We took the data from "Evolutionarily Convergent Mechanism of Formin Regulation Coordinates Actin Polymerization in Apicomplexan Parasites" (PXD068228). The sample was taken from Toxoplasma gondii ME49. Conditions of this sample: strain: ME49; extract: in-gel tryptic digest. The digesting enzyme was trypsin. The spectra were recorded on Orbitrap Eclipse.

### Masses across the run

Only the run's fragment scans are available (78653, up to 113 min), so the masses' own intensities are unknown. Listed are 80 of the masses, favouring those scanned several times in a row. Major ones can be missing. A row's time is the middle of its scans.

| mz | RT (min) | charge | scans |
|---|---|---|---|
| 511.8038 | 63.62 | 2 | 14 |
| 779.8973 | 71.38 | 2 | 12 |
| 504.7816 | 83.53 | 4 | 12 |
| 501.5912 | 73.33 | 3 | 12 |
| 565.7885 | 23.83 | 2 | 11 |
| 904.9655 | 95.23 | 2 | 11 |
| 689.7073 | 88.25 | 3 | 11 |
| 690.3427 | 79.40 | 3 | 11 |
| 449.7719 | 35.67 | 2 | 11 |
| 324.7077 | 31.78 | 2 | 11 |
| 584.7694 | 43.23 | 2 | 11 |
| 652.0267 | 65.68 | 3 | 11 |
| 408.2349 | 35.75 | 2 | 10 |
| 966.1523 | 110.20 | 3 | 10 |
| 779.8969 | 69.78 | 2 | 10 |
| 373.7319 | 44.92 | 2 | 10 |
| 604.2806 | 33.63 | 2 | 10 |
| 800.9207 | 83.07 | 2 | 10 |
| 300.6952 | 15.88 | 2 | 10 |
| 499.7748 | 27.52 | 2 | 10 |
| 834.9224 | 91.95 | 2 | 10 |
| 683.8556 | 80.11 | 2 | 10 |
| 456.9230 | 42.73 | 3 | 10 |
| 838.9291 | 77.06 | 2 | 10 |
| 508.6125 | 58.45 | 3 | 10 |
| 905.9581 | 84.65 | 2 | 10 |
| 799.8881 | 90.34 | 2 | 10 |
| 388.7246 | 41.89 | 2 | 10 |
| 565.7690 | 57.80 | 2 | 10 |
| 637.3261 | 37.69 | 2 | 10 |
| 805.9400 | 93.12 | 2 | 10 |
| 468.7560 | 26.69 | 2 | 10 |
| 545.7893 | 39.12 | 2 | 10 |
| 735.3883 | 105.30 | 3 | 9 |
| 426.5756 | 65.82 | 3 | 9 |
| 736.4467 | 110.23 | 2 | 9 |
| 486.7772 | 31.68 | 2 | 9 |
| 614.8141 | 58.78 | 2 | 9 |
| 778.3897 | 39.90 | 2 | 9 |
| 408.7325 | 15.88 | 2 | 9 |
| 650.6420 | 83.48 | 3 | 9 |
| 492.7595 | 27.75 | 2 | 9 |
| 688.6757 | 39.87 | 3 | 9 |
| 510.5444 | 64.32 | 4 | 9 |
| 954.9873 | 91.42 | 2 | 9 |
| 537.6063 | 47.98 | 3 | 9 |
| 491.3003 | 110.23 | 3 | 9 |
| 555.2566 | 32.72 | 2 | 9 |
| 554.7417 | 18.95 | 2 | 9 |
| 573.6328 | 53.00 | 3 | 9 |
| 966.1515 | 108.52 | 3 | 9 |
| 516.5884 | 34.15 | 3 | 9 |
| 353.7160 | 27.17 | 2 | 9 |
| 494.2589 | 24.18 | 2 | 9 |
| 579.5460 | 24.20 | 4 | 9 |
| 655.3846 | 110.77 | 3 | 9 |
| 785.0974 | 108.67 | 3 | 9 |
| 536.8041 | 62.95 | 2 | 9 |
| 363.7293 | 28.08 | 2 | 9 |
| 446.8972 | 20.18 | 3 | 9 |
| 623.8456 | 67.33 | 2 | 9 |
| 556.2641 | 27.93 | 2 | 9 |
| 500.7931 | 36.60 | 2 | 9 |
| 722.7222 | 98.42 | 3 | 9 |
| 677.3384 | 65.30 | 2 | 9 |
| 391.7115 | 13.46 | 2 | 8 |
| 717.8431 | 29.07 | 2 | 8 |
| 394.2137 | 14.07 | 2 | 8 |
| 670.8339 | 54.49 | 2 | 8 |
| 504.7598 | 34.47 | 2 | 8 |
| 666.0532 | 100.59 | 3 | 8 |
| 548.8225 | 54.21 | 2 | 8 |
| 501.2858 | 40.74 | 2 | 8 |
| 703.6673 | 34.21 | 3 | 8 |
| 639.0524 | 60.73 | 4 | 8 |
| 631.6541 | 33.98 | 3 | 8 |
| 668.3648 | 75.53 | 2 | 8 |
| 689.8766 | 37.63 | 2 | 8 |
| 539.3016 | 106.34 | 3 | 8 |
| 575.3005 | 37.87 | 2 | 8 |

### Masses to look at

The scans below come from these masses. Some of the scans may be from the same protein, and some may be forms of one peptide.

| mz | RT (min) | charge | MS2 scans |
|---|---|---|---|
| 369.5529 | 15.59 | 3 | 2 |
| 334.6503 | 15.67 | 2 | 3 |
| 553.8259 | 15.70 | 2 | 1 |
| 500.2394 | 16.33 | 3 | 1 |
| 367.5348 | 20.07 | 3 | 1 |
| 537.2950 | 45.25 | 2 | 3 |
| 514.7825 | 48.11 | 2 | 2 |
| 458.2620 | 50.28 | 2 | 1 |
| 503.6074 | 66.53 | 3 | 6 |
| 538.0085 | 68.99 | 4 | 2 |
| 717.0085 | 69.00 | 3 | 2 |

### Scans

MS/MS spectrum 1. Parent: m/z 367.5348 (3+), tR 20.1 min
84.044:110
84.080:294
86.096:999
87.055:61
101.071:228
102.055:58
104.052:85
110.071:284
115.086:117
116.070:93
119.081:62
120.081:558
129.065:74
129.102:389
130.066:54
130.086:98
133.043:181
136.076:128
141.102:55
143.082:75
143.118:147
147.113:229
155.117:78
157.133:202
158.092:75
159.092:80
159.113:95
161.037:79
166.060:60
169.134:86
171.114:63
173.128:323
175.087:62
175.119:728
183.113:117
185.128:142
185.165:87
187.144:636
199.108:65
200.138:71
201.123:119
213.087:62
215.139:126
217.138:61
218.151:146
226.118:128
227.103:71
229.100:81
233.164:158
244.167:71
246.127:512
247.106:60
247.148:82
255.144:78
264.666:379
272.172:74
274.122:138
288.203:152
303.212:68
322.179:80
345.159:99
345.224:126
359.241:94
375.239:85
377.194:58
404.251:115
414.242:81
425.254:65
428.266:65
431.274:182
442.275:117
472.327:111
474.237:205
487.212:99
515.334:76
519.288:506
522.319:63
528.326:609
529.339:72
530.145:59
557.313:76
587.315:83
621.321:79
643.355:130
Fragment assignments:
y1 +R 175.12
y2 +K 303.21
y3 +Q 431.27
y4 +P 528.33
y4++ 264.67
y5 +D 643.36
y5++ 322.18
y7++ +AL 414.24
b2 +C(cam)L 274.12
b3 +A 345.16
y1-NH3 158.09
a1 133.04
a2 246.13
Imm-Q-NH3 84.04
Imm-K-NH3 84.08
Imm-L/I 86.10
Imm-Q 101.07
Candidates:
1. C(cam)LALDPQKR: 99%
From: non-specific serine/threonine protein kinase (TGME49_313180, S8GC60)

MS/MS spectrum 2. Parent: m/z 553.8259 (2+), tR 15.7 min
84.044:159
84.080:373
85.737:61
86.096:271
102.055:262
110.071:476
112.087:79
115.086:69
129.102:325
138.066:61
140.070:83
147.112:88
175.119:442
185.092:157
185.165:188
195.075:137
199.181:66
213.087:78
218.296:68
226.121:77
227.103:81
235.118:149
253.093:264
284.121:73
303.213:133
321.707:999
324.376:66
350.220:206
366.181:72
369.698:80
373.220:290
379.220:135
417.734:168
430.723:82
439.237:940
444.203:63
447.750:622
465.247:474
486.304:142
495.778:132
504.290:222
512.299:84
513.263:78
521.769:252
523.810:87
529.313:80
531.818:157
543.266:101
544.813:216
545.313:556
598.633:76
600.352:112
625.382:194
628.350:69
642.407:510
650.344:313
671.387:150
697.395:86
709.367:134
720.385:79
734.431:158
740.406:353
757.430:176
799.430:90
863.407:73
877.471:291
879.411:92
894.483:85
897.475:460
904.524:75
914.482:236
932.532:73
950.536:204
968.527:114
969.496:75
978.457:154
Fragment assignments:
y1 +R 175.12
y3 +PT 373.22
y5 +LR 642.41
y5++ 321.71
y6 +D 757.43
y6++ 379.22
y7 +H 894.48
y7++ 447.75
y8++ +L 504.29
b3 +VLH 350.22
b4 +D 465.25
b6 +LR 734.43
b8 +PT 932.53
y4-NH3 512.30
y5-NH3 625.38
y6-NH3 740.41
y7-NH3 877.47
y7-NH3++ 439.24
y8-NH3++ 495.78
a2 185.17
precursor-NH3++ 545.31
int(HD) 253.09
Imm-L/I 86.10
Imm-H 110.07
Imm-R-NH3 112.09
Candidates:
1. VLHDLRPTR: 99%
From: non-specific serine/threonine protein kinase (TGME49_313180, S8GC60)

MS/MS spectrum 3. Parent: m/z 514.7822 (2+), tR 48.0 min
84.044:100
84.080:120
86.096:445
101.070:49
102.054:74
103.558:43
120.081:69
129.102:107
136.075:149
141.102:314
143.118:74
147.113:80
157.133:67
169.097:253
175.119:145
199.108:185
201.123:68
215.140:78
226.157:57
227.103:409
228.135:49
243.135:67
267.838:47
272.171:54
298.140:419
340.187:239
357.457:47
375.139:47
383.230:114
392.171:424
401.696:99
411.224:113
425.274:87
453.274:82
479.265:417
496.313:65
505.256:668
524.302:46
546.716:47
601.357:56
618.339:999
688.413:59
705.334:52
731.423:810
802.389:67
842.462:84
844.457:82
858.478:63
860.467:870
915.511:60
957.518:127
Fragment assignments:
y1 +R 175.12
y3 +GC(cam) 392.17
y4 +L 505.26
y5 +I 618.34
y6 +I 731.42
y7 +E 860.47
y8 +P 957.52
y8++ 479.27
b2 +AP 169.10
b3 +E 298.14
b4 +I 411.22
y7-H2O 842.46
a2 141.10
a4 383.23
int(PE-CO) 199.11
int(EI-CO) 215.14
int(PE) 227.10
int(EI) 243.14
int(PEI) 340.19
int(PEII) 453.27
Imm-E-H2O 84.04
Imm-L/I 86.10
Imm-E 102.05
Candidates:
1. APEIILGC(cam)R: 99%
From: non-specific serine/threonine protein kinase (TGME49_313180, S8GC60)

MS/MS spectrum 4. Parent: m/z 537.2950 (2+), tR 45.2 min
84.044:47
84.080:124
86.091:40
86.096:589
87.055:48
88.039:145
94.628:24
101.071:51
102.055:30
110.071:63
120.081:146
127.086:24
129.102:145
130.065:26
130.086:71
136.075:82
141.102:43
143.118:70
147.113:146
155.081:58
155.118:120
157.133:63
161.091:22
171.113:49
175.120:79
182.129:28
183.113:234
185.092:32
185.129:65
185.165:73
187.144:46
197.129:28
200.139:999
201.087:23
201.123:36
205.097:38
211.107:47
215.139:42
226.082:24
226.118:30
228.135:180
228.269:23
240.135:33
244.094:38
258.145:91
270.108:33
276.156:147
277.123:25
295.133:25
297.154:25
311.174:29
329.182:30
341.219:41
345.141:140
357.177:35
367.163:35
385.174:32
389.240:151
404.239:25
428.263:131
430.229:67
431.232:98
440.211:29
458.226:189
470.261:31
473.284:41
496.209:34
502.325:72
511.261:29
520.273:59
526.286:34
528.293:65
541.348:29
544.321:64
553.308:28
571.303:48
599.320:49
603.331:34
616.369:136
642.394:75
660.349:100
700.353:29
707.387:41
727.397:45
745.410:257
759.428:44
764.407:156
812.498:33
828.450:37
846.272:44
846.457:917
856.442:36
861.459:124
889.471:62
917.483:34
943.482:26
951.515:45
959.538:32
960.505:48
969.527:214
Fragment assignments:
y1 +K 147.11
y2 +E 276.16
y3 +I 389.24
y4 +L 502.33
y5 +N 616.37
y6 +E 745.41
y7 +T 846.46
y8 +L 959.54
b2 +NL 228.14
b3 +T 329.18
b4 +E 458.23
y1-H2O 129.10
y1-NH3 130.09
y2-H2O 258.15
y6-H2O 727.40
y7-H2O 828.45
b2-NH3 211.11
b3-H2O 311.17
b4-H2O 440.21
a1 87.06
a2 200.14
a4 430.23
precursor-H2O++ 528.29
int(LT-CO) 187.14
int(LT-H2O) 197.13
int(LT) 215.14
int(EN-H2O) 226.08
int(EN) 244.09
int(NLI) 341.22
int(TEN) 345.14
int(ENL) 357.18
int(ENLI) 470.26
Imm-E-H2O 84.04
Imm-K-NH3 84.08
Imm-L/I 86.10
Imm-E 102.06
Candidates:
1. NLTENLIEK: 99%
From: non-specific serine/threonine protein kinase (TGME49_313180, S8GC60)

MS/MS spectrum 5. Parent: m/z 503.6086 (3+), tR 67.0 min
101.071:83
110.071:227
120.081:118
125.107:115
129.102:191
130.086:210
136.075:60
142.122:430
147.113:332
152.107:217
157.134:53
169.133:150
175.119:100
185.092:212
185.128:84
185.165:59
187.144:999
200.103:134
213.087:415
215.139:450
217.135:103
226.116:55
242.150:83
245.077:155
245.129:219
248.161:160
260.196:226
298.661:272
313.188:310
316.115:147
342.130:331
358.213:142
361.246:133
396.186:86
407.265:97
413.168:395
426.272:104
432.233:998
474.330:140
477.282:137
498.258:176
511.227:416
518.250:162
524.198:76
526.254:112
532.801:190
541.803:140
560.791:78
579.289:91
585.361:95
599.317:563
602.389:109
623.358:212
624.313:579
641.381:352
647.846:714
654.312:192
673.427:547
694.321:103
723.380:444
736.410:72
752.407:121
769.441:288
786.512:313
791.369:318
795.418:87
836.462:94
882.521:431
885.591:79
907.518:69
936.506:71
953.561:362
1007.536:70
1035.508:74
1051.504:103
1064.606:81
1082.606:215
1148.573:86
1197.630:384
Fragment assignments:
y1 +K 147.11
y2 +L 260.20
y3 +F 407.27
y5 +HP 641.38
y6 +Q 769.44
y7 +L 882.52
y8 +A 953.56
y8++ 477.28
y9 +E 1082.61
y9++ 541.80
y10 +D 1197.63
y10++ 599.32
y11++ +P 647.85
y11+++ 432.23
b2 +LT 215.14
y1-H2O 129.10
y1-NH3 130.09
y6-NH3 752.41
y9-H2O 1064.61
y9-H2O++ 532.80
a2 187.14
int(ALQ) 313.19
int(DEA) 316.12
int(PDE) 342.13
int(PFL) 358.21
int(PDEA) 413.17
int(PDEAL) 526.25
int(PDEALQ) 654.31
Imm-Q 101.07
Imm-H 110.07
Imm-F 120.08
Candidates:
1. LTPDEALQHPFLK: 99%
From: non-specific serine/threonine protein kinase (TGME49_313180, S8GC60)

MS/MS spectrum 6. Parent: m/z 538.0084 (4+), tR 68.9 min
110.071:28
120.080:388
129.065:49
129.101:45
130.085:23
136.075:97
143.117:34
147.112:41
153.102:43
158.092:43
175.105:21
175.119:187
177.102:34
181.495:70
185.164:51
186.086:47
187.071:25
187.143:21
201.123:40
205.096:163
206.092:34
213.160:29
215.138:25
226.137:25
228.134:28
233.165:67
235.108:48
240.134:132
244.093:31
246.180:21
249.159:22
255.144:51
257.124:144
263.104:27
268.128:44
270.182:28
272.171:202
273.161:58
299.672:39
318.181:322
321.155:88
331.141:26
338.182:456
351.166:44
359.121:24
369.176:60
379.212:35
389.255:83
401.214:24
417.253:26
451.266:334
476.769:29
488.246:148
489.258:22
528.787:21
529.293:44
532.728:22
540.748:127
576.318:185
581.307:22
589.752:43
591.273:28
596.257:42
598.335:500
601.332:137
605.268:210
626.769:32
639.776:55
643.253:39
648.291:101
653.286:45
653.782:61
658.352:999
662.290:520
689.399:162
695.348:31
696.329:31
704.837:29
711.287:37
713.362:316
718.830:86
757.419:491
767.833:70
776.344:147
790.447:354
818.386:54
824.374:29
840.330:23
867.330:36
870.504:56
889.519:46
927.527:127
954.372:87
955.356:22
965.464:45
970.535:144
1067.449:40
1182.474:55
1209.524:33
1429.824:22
Fragment assignments:
y1 +R 175.12
y2 +Y 338.18
y3 +I 451.27
y3++ 226.14
y4 +F 598.34
y4++ 299.67
y5 +D 713.36
b2 +AG 129.07
b3 +Q 257.12
b8 818.39
b9 +F 965.46
b10++ +D 540.75
b11 +E 1209.52
b11++ 605.27
b12++ +N 662.29
b13++ +L 718.83
b14++ +D 776.34
y1-NH3 158.09
y2-NH3 321.16
y4-NH3 581.31
y5-H2O 695.35
y5-NH3 696.33
b11-H2O++ 596.26
b12-H2O++ 653.29
b12-NH3++ 653.78
b14-NH3++ 767.83
int(GQ) 186.09
int(LS) 201.12
int(NL) 228.13
int(FD-CO) 235.11
int(EN) 244.09
int(FD) 263.10
int(DEN) 359.12
Imm-H 110.07
Imm-F 120.08
Imm-Y 136.08
Candidates:
1. AGQLSSHHFDENLDFIYR: 99%
From: non-specific serine/threonine protein kinase (TGME49_313180, S8GC60)
Probably mixed in: FGLVGLSEPR (2+, m/z 537.80): b2 205.10, y2 272.17, b3 318.18, y3 401.21, b4 417.25, y4 488.25, y5 601.33, y6 658.35, y7 757.42, y8 870.50, y9 927.53

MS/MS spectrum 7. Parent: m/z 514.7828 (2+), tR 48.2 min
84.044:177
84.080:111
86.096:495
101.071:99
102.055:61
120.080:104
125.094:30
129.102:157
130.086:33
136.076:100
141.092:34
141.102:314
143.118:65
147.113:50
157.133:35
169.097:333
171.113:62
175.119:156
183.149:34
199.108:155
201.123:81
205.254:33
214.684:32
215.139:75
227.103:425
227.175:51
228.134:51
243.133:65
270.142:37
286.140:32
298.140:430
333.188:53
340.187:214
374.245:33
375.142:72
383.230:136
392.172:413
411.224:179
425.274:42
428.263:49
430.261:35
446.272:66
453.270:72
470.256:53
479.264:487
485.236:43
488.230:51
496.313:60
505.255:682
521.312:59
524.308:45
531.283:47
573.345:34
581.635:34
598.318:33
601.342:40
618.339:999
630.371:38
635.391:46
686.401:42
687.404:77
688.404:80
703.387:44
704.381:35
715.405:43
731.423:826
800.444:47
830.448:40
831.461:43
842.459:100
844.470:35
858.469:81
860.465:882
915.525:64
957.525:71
The same precursor as scan 3 and at about the same time. Recurring here: scan 3's y1, y3, y4, y5, y6, y7, y8 and y8++.
Fragment assignments:
y1 +R 175.12
y3 +GC(cam) 392.17
y4 +L 505.26
y5 +I 618.34
y6 +I 731.42
y7 +E 860.47
y8 +P 957.53
y8++ 479.26
b2 +AP 169.10
b3 +E 298.14
b4 +I 411.22
b5 +I 524.31
y3-NH3 375.14
y4-NH3 488.23
y7-H2O 842.46
y8-H2O++ 470.26
a2 141.10
a3 270.14
a4 383.23
a5 496.31
int(LG-CO) 143.12
int(LG) 171.11
int(PE-CO) 199.11
int(EI-CO) 215.14
int(PE) 227.10
int(II) 227.18
int(EI) 243.13
int(PEI) 340.19
int(PEII) 453.27
Imm-E-H2O 84.04
Imm-L/I 86.10
Imm-E 102.06
Candidates:
1. APEIILGC(cam)R: 99%
From: non-specific serine/threonine protein kinase (TGME49_313180, S8GC60)

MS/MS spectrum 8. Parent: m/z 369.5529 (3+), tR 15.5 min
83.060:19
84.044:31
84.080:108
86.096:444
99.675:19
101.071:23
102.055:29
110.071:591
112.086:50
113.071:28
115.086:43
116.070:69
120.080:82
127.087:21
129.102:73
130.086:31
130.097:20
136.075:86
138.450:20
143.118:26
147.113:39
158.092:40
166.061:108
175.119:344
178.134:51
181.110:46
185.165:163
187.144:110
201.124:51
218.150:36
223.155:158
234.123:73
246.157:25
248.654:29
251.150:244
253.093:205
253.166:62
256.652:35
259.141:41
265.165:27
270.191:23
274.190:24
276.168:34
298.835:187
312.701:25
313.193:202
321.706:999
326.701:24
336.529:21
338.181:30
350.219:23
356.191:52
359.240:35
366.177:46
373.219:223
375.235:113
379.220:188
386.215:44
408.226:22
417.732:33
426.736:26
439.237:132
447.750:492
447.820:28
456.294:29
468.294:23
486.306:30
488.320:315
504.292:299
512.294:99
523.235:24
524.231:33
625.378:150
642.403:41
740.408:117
The same neutral mass as scan 2, in a different charge state and at about the same time. Recurring here: scan 2's b3, y1, y3, y5, y5++, y6++, y7++ and y8++.
Fragment assignments:
y1 +R 175.12
y2 +T 276.17
y3 +P 373.22
y4++ +R 265.17
y5 +L 642.40
y5++ 321.71
y6++ +D 379.22
y7++ +H 447.75
y7+++ 298.84
y8++ +L 504.29
y8+++ 336.53
b3 +VLH 350.22
y1-NH3 158.09
y2-NH3 259.14
y3-NH3 356.19
y4-NH3 512.29
y4-NH3++ 256.65
y5-NH3 625.38
y5-H2O++ 312.70
y5-NH3++ 313.19
y6-NH3 740.41
y7-NH3++ 439.24
a2 185.17
int(LH-CO) 223.16
int(LH) 251.15
int(HD) 253.09
int(LR) 270.19
int(LHD) 366.18
int(LRPT) 468.29
Imm-L/I 86.10
Imm-H 110.07
Imm-R-NH3 112.09
Candidates:
1. VLHDLRPTR: 99%
From: non-specific serine/threonine protein kinase (TGME49_313180, S8GC60)

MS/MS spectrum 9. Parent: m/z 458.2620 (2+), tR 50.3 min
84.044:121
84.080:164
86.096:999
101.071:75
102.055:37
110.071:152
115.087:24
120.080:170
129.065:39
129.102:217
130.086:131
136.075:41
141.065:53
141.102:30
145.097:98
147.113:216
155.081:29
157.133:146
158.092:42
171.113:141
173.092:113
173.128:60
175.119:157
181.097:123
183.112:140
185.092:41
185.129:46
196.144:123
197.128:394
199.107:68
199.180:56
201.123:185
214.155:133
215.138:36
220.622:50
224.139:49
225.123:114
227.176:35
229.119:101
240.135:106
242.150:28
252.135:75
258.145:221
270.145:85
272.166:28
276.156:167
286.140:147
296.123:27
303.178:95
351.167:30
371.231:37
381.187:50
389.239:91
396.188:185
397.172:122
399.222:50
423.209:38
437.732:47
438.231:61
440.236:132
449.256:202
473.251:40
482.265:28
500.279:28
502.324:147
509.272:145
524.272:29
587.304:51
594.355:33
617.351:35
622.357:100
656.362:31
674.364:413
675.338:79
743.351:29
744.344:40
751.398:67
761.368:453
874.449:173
Fragment assignments:
y1 +K 147.11
y2 +E 276.16
y3 +L 389.24
y4 +L 502.32
y5 +D 617.35
b2 +QL 242.15
y1-H2O 129.10
y1-NH3 130.09
y2-H2O 258.15
y3-H2O 371.23
y6-H2O 656.36
b2-H2O 224.14
b2-NH3 225.12
b4-H2O 396.19
b4-NH3 397.17
b5-H2O 509.27
b6-H2O 622.36
b7-H2O 751.40
a1 101.07
a2 214.16
precursor-H2O++ 449.26
int(LG) 171.11
int(LL-CO) 199.18
int(LL) 227.18
int(LGD) 286.14
int(LGDL) 399.22
Imm-E-H2O 84.04
Imm-K-NH3 84.08
Imm-L/I 86.10
Imm-E 102.06
Candidates:
1. QLGDLLEK: 99%
From: non-specific serine/threonine protein kinase (TGME49_313180, S8GC60)
Probably mixed in: LDPTALSSFHQR (3+, m/z 457.91): y1 175.12, b2 229.12, y2 303.18, y3 440.24, y4 587.30, y6 761.37, y7 874.45

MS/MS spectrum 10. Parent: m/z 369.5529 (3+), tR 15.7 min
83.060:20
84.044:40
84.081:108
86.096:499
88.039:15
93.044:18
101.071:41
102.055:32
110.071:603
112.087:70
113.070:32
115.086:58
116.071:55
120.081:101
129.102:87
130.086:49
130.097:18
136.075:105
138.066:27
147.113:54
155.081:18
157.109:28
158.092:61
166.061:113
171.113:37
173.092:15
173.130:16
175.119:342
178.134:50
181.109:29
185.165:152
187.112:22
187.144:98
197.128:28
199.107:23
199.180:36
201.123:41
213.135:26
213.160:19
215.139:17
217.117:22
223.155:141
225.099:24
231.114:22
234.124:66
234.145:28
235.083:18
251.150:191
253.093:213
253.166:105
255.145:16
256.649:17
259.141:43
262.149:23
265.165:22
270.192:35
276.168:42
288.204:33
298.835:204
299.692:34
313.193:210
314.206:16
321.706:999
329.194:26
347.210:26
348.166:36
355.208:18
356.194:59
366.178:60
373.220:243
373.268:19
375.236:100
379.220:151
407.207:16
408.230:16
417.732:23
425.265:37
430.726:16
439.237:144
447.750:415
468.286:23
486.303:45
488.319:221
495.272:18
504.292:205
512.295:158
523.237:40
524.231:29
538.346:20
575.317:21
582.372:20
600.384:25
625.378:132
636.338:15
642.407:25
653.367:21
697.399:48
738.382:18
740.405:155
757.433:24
The same precursor as scan 8 and at about the same time. Recurring here: that scan's y3, y4++, y5, y5++, y6++, y7++, y7+++ and y8++.
Fragment assignments:
y1 +R 175.12
y2 +T 276.17
y3 +P 373.22
y3++ 187.11
y4++ +R 265.17
y5 +L 642.41
y5++ 321.71
y6 +D 757.43
y6++ 379.22
y7++ +H 447.75
y7+++ 298.84
y8++ +L 504.29
b2 +VL 213.16
y1-H2O 157.11
y1-NH3 158.09
y2-NH3 259.14
y3-H2O 355.21
y3-NH3 356.19
y4-NH3 512.30
y4-NH3++ 256.65
y5-NH3 625.38
y5-NH3++ 313.19
y6-NH3 740.41
y7-NH3++ 439.24
a2 185.17
int(PT-CO) 171.11
int(PT) 199.11
int(LH-CO) 223.16
int(HD-CO) 225.10
int(LH) 251.15
int(HD) 253.09
int(LR) 270.19
int(LHD) 366.18
Imm-L/I 86.10
Imm-D 88.04
Imm-H 110.07
Imm-R-NH3 112.09
Candidates:
1. VLHDLRPTR: 99%
From: non-specific serine/threonine protein kinase (TGME49_313180, S8GC60)

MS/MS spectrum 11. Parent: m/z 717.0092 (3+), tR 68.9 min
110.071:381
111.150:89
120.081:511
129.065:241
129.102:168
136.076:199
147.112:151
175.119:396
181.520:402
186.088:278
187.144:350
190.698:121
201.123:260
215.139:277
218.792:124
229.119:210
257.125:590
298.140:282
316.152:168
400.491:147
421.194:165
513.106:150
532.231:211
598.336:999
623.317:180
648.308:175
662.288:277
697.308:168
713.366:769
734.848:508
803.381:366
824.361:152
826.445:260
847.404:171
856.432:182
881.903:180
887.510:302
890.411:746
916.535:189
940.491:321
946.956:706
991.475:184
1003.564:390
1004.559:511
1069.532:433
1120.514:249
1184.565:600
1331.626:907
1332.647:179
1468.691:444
The same neutral mass as scan 6, at another charge and at about the same time. Recurring here: scan 6's b2, b3, b12++, y1, y4 and y5.
Fragment assignments:
y1 +R 175.12
y4 +FIY 598.34
y5 +D 713.37
y6 +L 826.45
y7 +N 940.49
y8 +E 1069.53
y9 +D 1184.57
y10 +F 1331.63
y11 +H 1468.69
y11++ 734.85
y12++ +H 803.38
y14++ +SS 890.41
y15++ +L 946.96
b2 +AG 129.07
b3 +Q 257.13
b12++ 662.29
y14-NH3++ 881.90
b10-NH3++ 532.23
int(GQ) 186.09
int(LS) 201.12
int(LD) 229.12
Imm-H 110.07
Imm-F 120.08
Imm-Y 136.08
Candidates:
1. AGQLSSHHFDENLDFIYR: 99%
From: non-specific serine/threonine protein kinase (TGME49_313180, S8GC60)

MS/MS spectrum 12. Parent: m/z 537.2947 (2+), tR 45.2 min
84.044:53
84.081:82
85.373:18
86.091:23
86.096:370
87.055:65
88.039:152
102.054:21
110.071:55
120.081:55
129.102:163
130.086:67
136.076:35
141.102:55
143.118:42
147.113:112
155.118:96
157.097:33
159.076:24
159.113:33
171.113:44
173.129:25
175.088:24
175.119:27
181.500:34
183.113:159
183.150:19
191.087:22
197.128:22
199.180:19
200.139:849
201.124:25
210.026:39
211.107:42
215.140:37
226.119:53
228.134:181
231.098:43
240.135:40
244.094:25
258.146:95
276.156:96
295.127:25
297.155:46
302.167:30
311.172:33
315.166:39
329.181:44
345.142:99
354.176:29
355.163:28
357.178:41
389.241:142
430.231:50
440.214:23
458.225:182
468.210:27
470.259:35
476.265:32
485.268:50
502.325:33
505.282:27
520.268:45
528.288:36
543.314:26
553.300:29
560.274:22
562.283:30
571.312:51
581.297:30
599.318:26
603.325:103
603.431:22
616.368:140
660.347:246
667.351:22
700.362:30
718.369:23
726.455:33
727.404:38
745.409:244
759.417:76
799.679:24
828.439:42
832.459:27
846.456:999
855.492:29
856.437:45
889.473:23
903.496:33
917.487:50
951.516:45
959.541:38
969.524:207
Same precursor as scan 4 and at about the same time. Recurring here: that scan's y1, y2, y3, y4, y5, y6, y7 and y8.
Fragment assignments:
y1 +K 147.11
y2 +E 276.16
y3 +I 389.24
y4 +L 502.33
y5 +N 616.37
y6 +E 745.41
y7 +T 846.46
y8 +L 959.54
b2 +NL 228.13
b3 +T 329.18
b4 +E 458.23
y1-H2O 129.10
y1-NH3 130.09
y2-H2O 258.15
y6-H2O 727.40
y7-H2O 828.44
b2-NH3 211.11
b3-H2O 311.17
b4-H2O 440.21
a1 87.06
a2 200.14
a4 430.23
precursor-H2O++ 528.29
int(LT-H2O) 197.13
int(LT) 215.14
int(TE) 231.10
int(EN) 244.09
int(TEN) 345.14
int(ENL) 357.18
int(ENLI) 470.26
Imm-E-H2O 84.04
Imm-K-NH3 84.08
Imm-L/I 86.10
Imm-E 102.05
Candidates:
1. NLTENLIEK: 99%
From: non-specific serine/threonine protein kinase (TGME49_313180, S8GC60)

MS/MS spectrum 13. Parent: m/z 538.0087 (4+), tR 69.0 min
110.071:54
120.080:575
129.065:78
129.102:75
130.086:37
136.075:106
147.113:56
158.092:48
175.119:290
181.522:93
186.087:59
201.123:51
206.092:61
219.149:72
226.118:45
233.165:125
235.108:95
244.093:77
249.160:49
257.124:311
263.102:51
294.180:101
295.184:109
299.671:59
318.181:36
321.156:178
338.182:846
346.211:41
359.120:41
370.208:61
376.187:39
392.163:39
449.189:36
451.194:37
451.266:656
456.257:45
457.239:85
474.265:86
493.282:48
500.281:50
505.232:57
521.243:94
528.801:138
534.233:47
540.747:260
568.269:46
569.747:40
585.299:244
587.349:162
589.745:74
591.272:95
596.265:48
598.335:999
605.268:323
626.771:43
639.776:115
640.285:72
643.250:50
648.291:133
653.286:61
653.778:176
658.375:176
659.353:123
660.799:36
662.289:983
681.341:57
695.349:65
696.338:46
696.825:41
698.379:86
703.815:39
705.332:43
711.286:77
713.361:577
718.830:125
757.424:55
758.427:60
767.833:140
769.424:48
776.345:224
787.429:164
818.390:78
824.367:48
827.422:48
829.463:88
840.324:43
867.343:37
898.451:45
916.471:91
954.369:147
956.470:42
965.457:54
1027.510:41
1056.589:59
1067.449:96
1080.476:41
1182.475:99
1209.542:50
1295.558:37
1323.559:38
Same neutral mass as scan 11, in a different charge state and at about the same time. The peaks in common include scan 11's b2, b3, b12++, y1, y4 and y5.
Fragment assignments:
y1 +R 175.12
y2 +Y 338.18
y3 +I 451.27
y4 +F 598.34
y4++ 299.67
y5 +D 713.36
b2 +AG 129.07
b3 +Q 257.12
b4 +L 370.21
b5 +S 457.24
b8 +SHH 818.39
b9 +F 965.46
b10 +D 1080.48
b10++ 540.75
b11++ +E 605.27
b12++ +N 662.29
b13++ +L 718.83
b14++ +D 776.35
y1-NH3 158.09
y2-NH3 321.16
y5-H2O 695.35
y5-NH3 696.34
b11-H2O++ 596.27
b12-H2O++ 653.29
b12-NH3++ 653.78
b14-NH3++ 767.83
int(GQ) 186.09
int(LS) 201.12
int(FD-CO) 235.11
int(EN) 244.09
int(FD) 263.10
int(DEN) 359.12
int(LDF) 376.19
int(SSHH) 449.19
Imm-H 110.07
Imm-F 120.08
Imm-Y 136.08
Candidates:
1. AGQLSSHHFDENLDFIYR: 99%
From: non-specific serine/threonine protein kinase (TGME49_313180, S8GC60)

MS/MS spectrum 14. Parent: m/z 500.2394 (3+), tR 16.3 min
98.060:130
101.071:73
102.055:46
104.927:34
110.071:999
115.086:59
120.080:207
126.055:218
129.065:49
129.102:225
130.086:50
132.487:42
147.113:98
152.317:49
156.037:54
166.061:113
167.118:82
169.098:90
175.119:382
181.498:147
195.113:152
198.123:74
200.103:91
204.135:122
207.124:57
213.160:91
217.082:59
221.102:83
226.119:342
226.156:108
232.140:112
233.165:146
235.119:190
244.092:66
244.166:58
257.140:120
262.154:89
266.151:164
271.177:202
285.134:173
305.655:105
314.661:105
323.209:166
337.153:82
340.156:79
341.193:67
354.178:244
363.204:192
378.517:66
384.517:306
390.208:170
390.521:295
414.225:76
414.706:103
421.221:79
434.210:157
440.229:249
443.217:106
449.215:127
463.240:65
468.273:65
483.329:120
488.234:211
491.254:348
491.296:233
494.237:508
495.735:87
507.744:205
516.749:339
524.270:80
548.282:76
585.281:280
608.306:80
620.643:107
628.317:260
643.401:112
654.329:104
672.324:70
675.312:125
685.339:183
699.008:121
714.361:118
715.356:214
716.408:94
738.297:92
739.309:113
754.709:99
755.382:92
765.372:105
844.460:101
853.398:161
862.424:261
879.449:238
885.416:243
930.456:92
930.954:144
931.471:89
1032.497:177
Fragment assignments:
y1 +R 175.12
y2 +S 262.15
y3 +Q 390.21
y4 +T 491.25
y5 +H 628.32
y5++ 314.66
y7++ +AE 414.71
y8 +G 885.42
y8++ 443.22
y9 +F 1032.50
y9++ 516.75
y10++ +H 585.28
y10+++ 390.52
y12++ +SI 685.34
b2 +ES 217.08
y5-H2O++ 305.66
y8-H2O++ 434.21
y9-H2O++ 507.74
b4-H2O 449.22
b8-H2O 853.40
a1 102.06
precursor-H2O+++ 494.24
Imm-Q 101.07
Imm-H 110.07
Imm-F 120.08
Candidates:
1. ESIHFGAEHTQSR: 99%
From: non-specific serine/threonine protein kinase (TGME49_313180, S8GC60)

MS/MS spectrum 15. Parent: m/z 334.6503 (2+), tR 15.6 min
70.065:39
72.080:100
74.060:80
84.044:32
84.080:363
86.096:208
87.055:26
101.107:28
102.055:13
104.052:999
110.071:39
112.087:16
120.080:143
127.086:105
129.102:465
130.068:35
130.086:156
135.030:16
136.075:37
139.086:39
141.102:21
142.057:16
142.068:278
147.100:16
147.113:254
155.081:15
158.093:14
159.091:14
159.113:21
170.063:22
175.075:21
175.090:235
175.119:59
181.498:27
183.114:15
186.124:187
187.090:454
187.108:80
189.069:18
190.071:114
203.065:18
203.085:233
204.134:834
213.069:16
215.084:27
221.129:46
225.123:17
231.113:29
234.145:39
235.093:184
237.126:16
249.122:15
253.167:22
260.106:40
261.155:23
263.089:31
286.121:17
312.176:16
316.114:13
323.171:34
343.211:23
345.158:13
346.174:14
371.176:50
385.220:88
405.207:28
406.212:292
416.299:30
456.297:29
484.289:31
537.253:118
Fragment assignments: no ion series assigned
Candidates: unknown

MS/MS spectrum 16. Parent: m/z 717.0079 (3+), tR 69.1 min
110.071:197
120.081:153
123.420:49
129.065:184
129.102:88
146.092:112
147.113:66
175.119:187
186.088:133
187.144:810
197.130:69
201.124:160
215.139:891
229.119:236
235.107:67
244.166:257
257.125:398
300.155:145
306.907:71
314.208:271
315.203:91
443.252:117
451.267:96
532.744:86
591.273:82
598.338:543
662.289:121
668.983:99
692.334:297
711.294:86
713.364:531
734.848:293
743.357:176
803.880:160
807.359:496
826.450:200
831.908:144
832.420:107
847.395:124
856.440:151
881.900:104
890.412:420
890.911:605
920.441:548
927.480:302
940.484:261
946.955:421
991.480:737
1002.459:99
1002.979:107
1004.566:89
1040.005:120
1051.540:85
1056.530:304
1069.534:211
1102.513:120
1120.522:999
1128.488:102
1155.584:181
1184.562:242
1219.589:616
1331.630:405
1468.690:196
The same neutral mass as scan 6, in a different charge state and at about the same time. The peaks in common include scan 6's b2, b3, b12++, y1, y3, y4 and y5.
Fragment assignments:
y1 +R 175.12
y3 +IY 451.27
y4 +F 598.34
y5 +D 713.36
y6 +L 826.45
y7 +N 940.48
y8 +E 1069.53
y9 +D 1184.56
y10 +F 1331.63
y11 +H 1468.69
y11++ 734.85
y14++ +SSH 890.41
y15++ +L 946.96
b2 +AG 129.07
b3 +Q 257.13
b12++ 662.29
y14-NH3++ 881.90
y16-NH3++ 1002.46
Imm-H 110.07
Imm-F 120.08
y14++ iso1 890.91
Candidates:
1. AGQLSSHHFDENLDFIYR: 99%
From: non-specific serine/threonine protein kinase (TGME49_313180, S8GC60)
Probably mixed in: TLVEALDTM(ox)EAPK (2+, m/z 717.36): y1 147.11, b2 215.14, y2 244.17, b3 314.21, y3 315.20, b4 443.25, y6 692.33, y7 807.36, y8 920.44, y9 991.48, y10 1120.52, y11 1219.59

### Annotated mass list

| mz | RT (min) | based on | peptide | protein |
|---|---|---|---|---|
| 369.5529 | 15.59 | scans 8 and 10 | VLHDLRPTR | non-specific serine/threonine protein kinase (S8GC60) |
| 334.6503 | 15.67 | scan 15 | unassigned | - |
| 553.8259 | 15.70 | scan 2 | VLHDLRPTR | non-specific serine/threonine protein kinase (S8GC60) |
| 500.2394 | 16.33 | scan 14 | ESIHFGAEHTQSR | non-specific serine/threonine protein kinase (S8GC60) |
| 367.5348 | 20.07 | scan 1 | C(cam)LALDPQKR | non-specific serine/threonine protein kinase (S8GC60) |
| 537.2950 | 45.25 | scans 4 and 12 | NLTENLIEK | non-specific serine/threonine protein kinase (S8GC60) |
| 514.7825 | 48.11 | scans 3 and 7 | APEIILGC(cam)R | non-specific serine/threonine protein kinase (S8GC60) |
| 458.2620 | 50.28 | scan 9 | QLGDLLEK | non-specific serine/threonine protein kinase (S8GC60) |
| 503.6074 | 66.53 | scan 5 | LTPDEALQHPFLK | non-specific serine/threonine protein kinase (S8GC60) |
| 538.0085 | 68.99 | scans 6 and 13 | AGQLSSHHFDENLDFIYR | non-specific serine/threonine protein kinase (S8GC60) |
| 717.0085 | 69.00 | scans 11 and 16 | AGQLSSHHFDENLDFIYR | non-specific serine/threonine protein kinase (S8GC60) |

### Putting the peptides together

- Scans 1, 2, 3, 4, 5, 6, 7, 8, 9, 10, 11, 12, 13, 14 and 16: 8 peptides of non-specific serine/threonine protein kinase (TGME49_313180, S8GC60). These scans cover residues 737-745, 795-812, 825-842 and 862-904 of its 928 residues.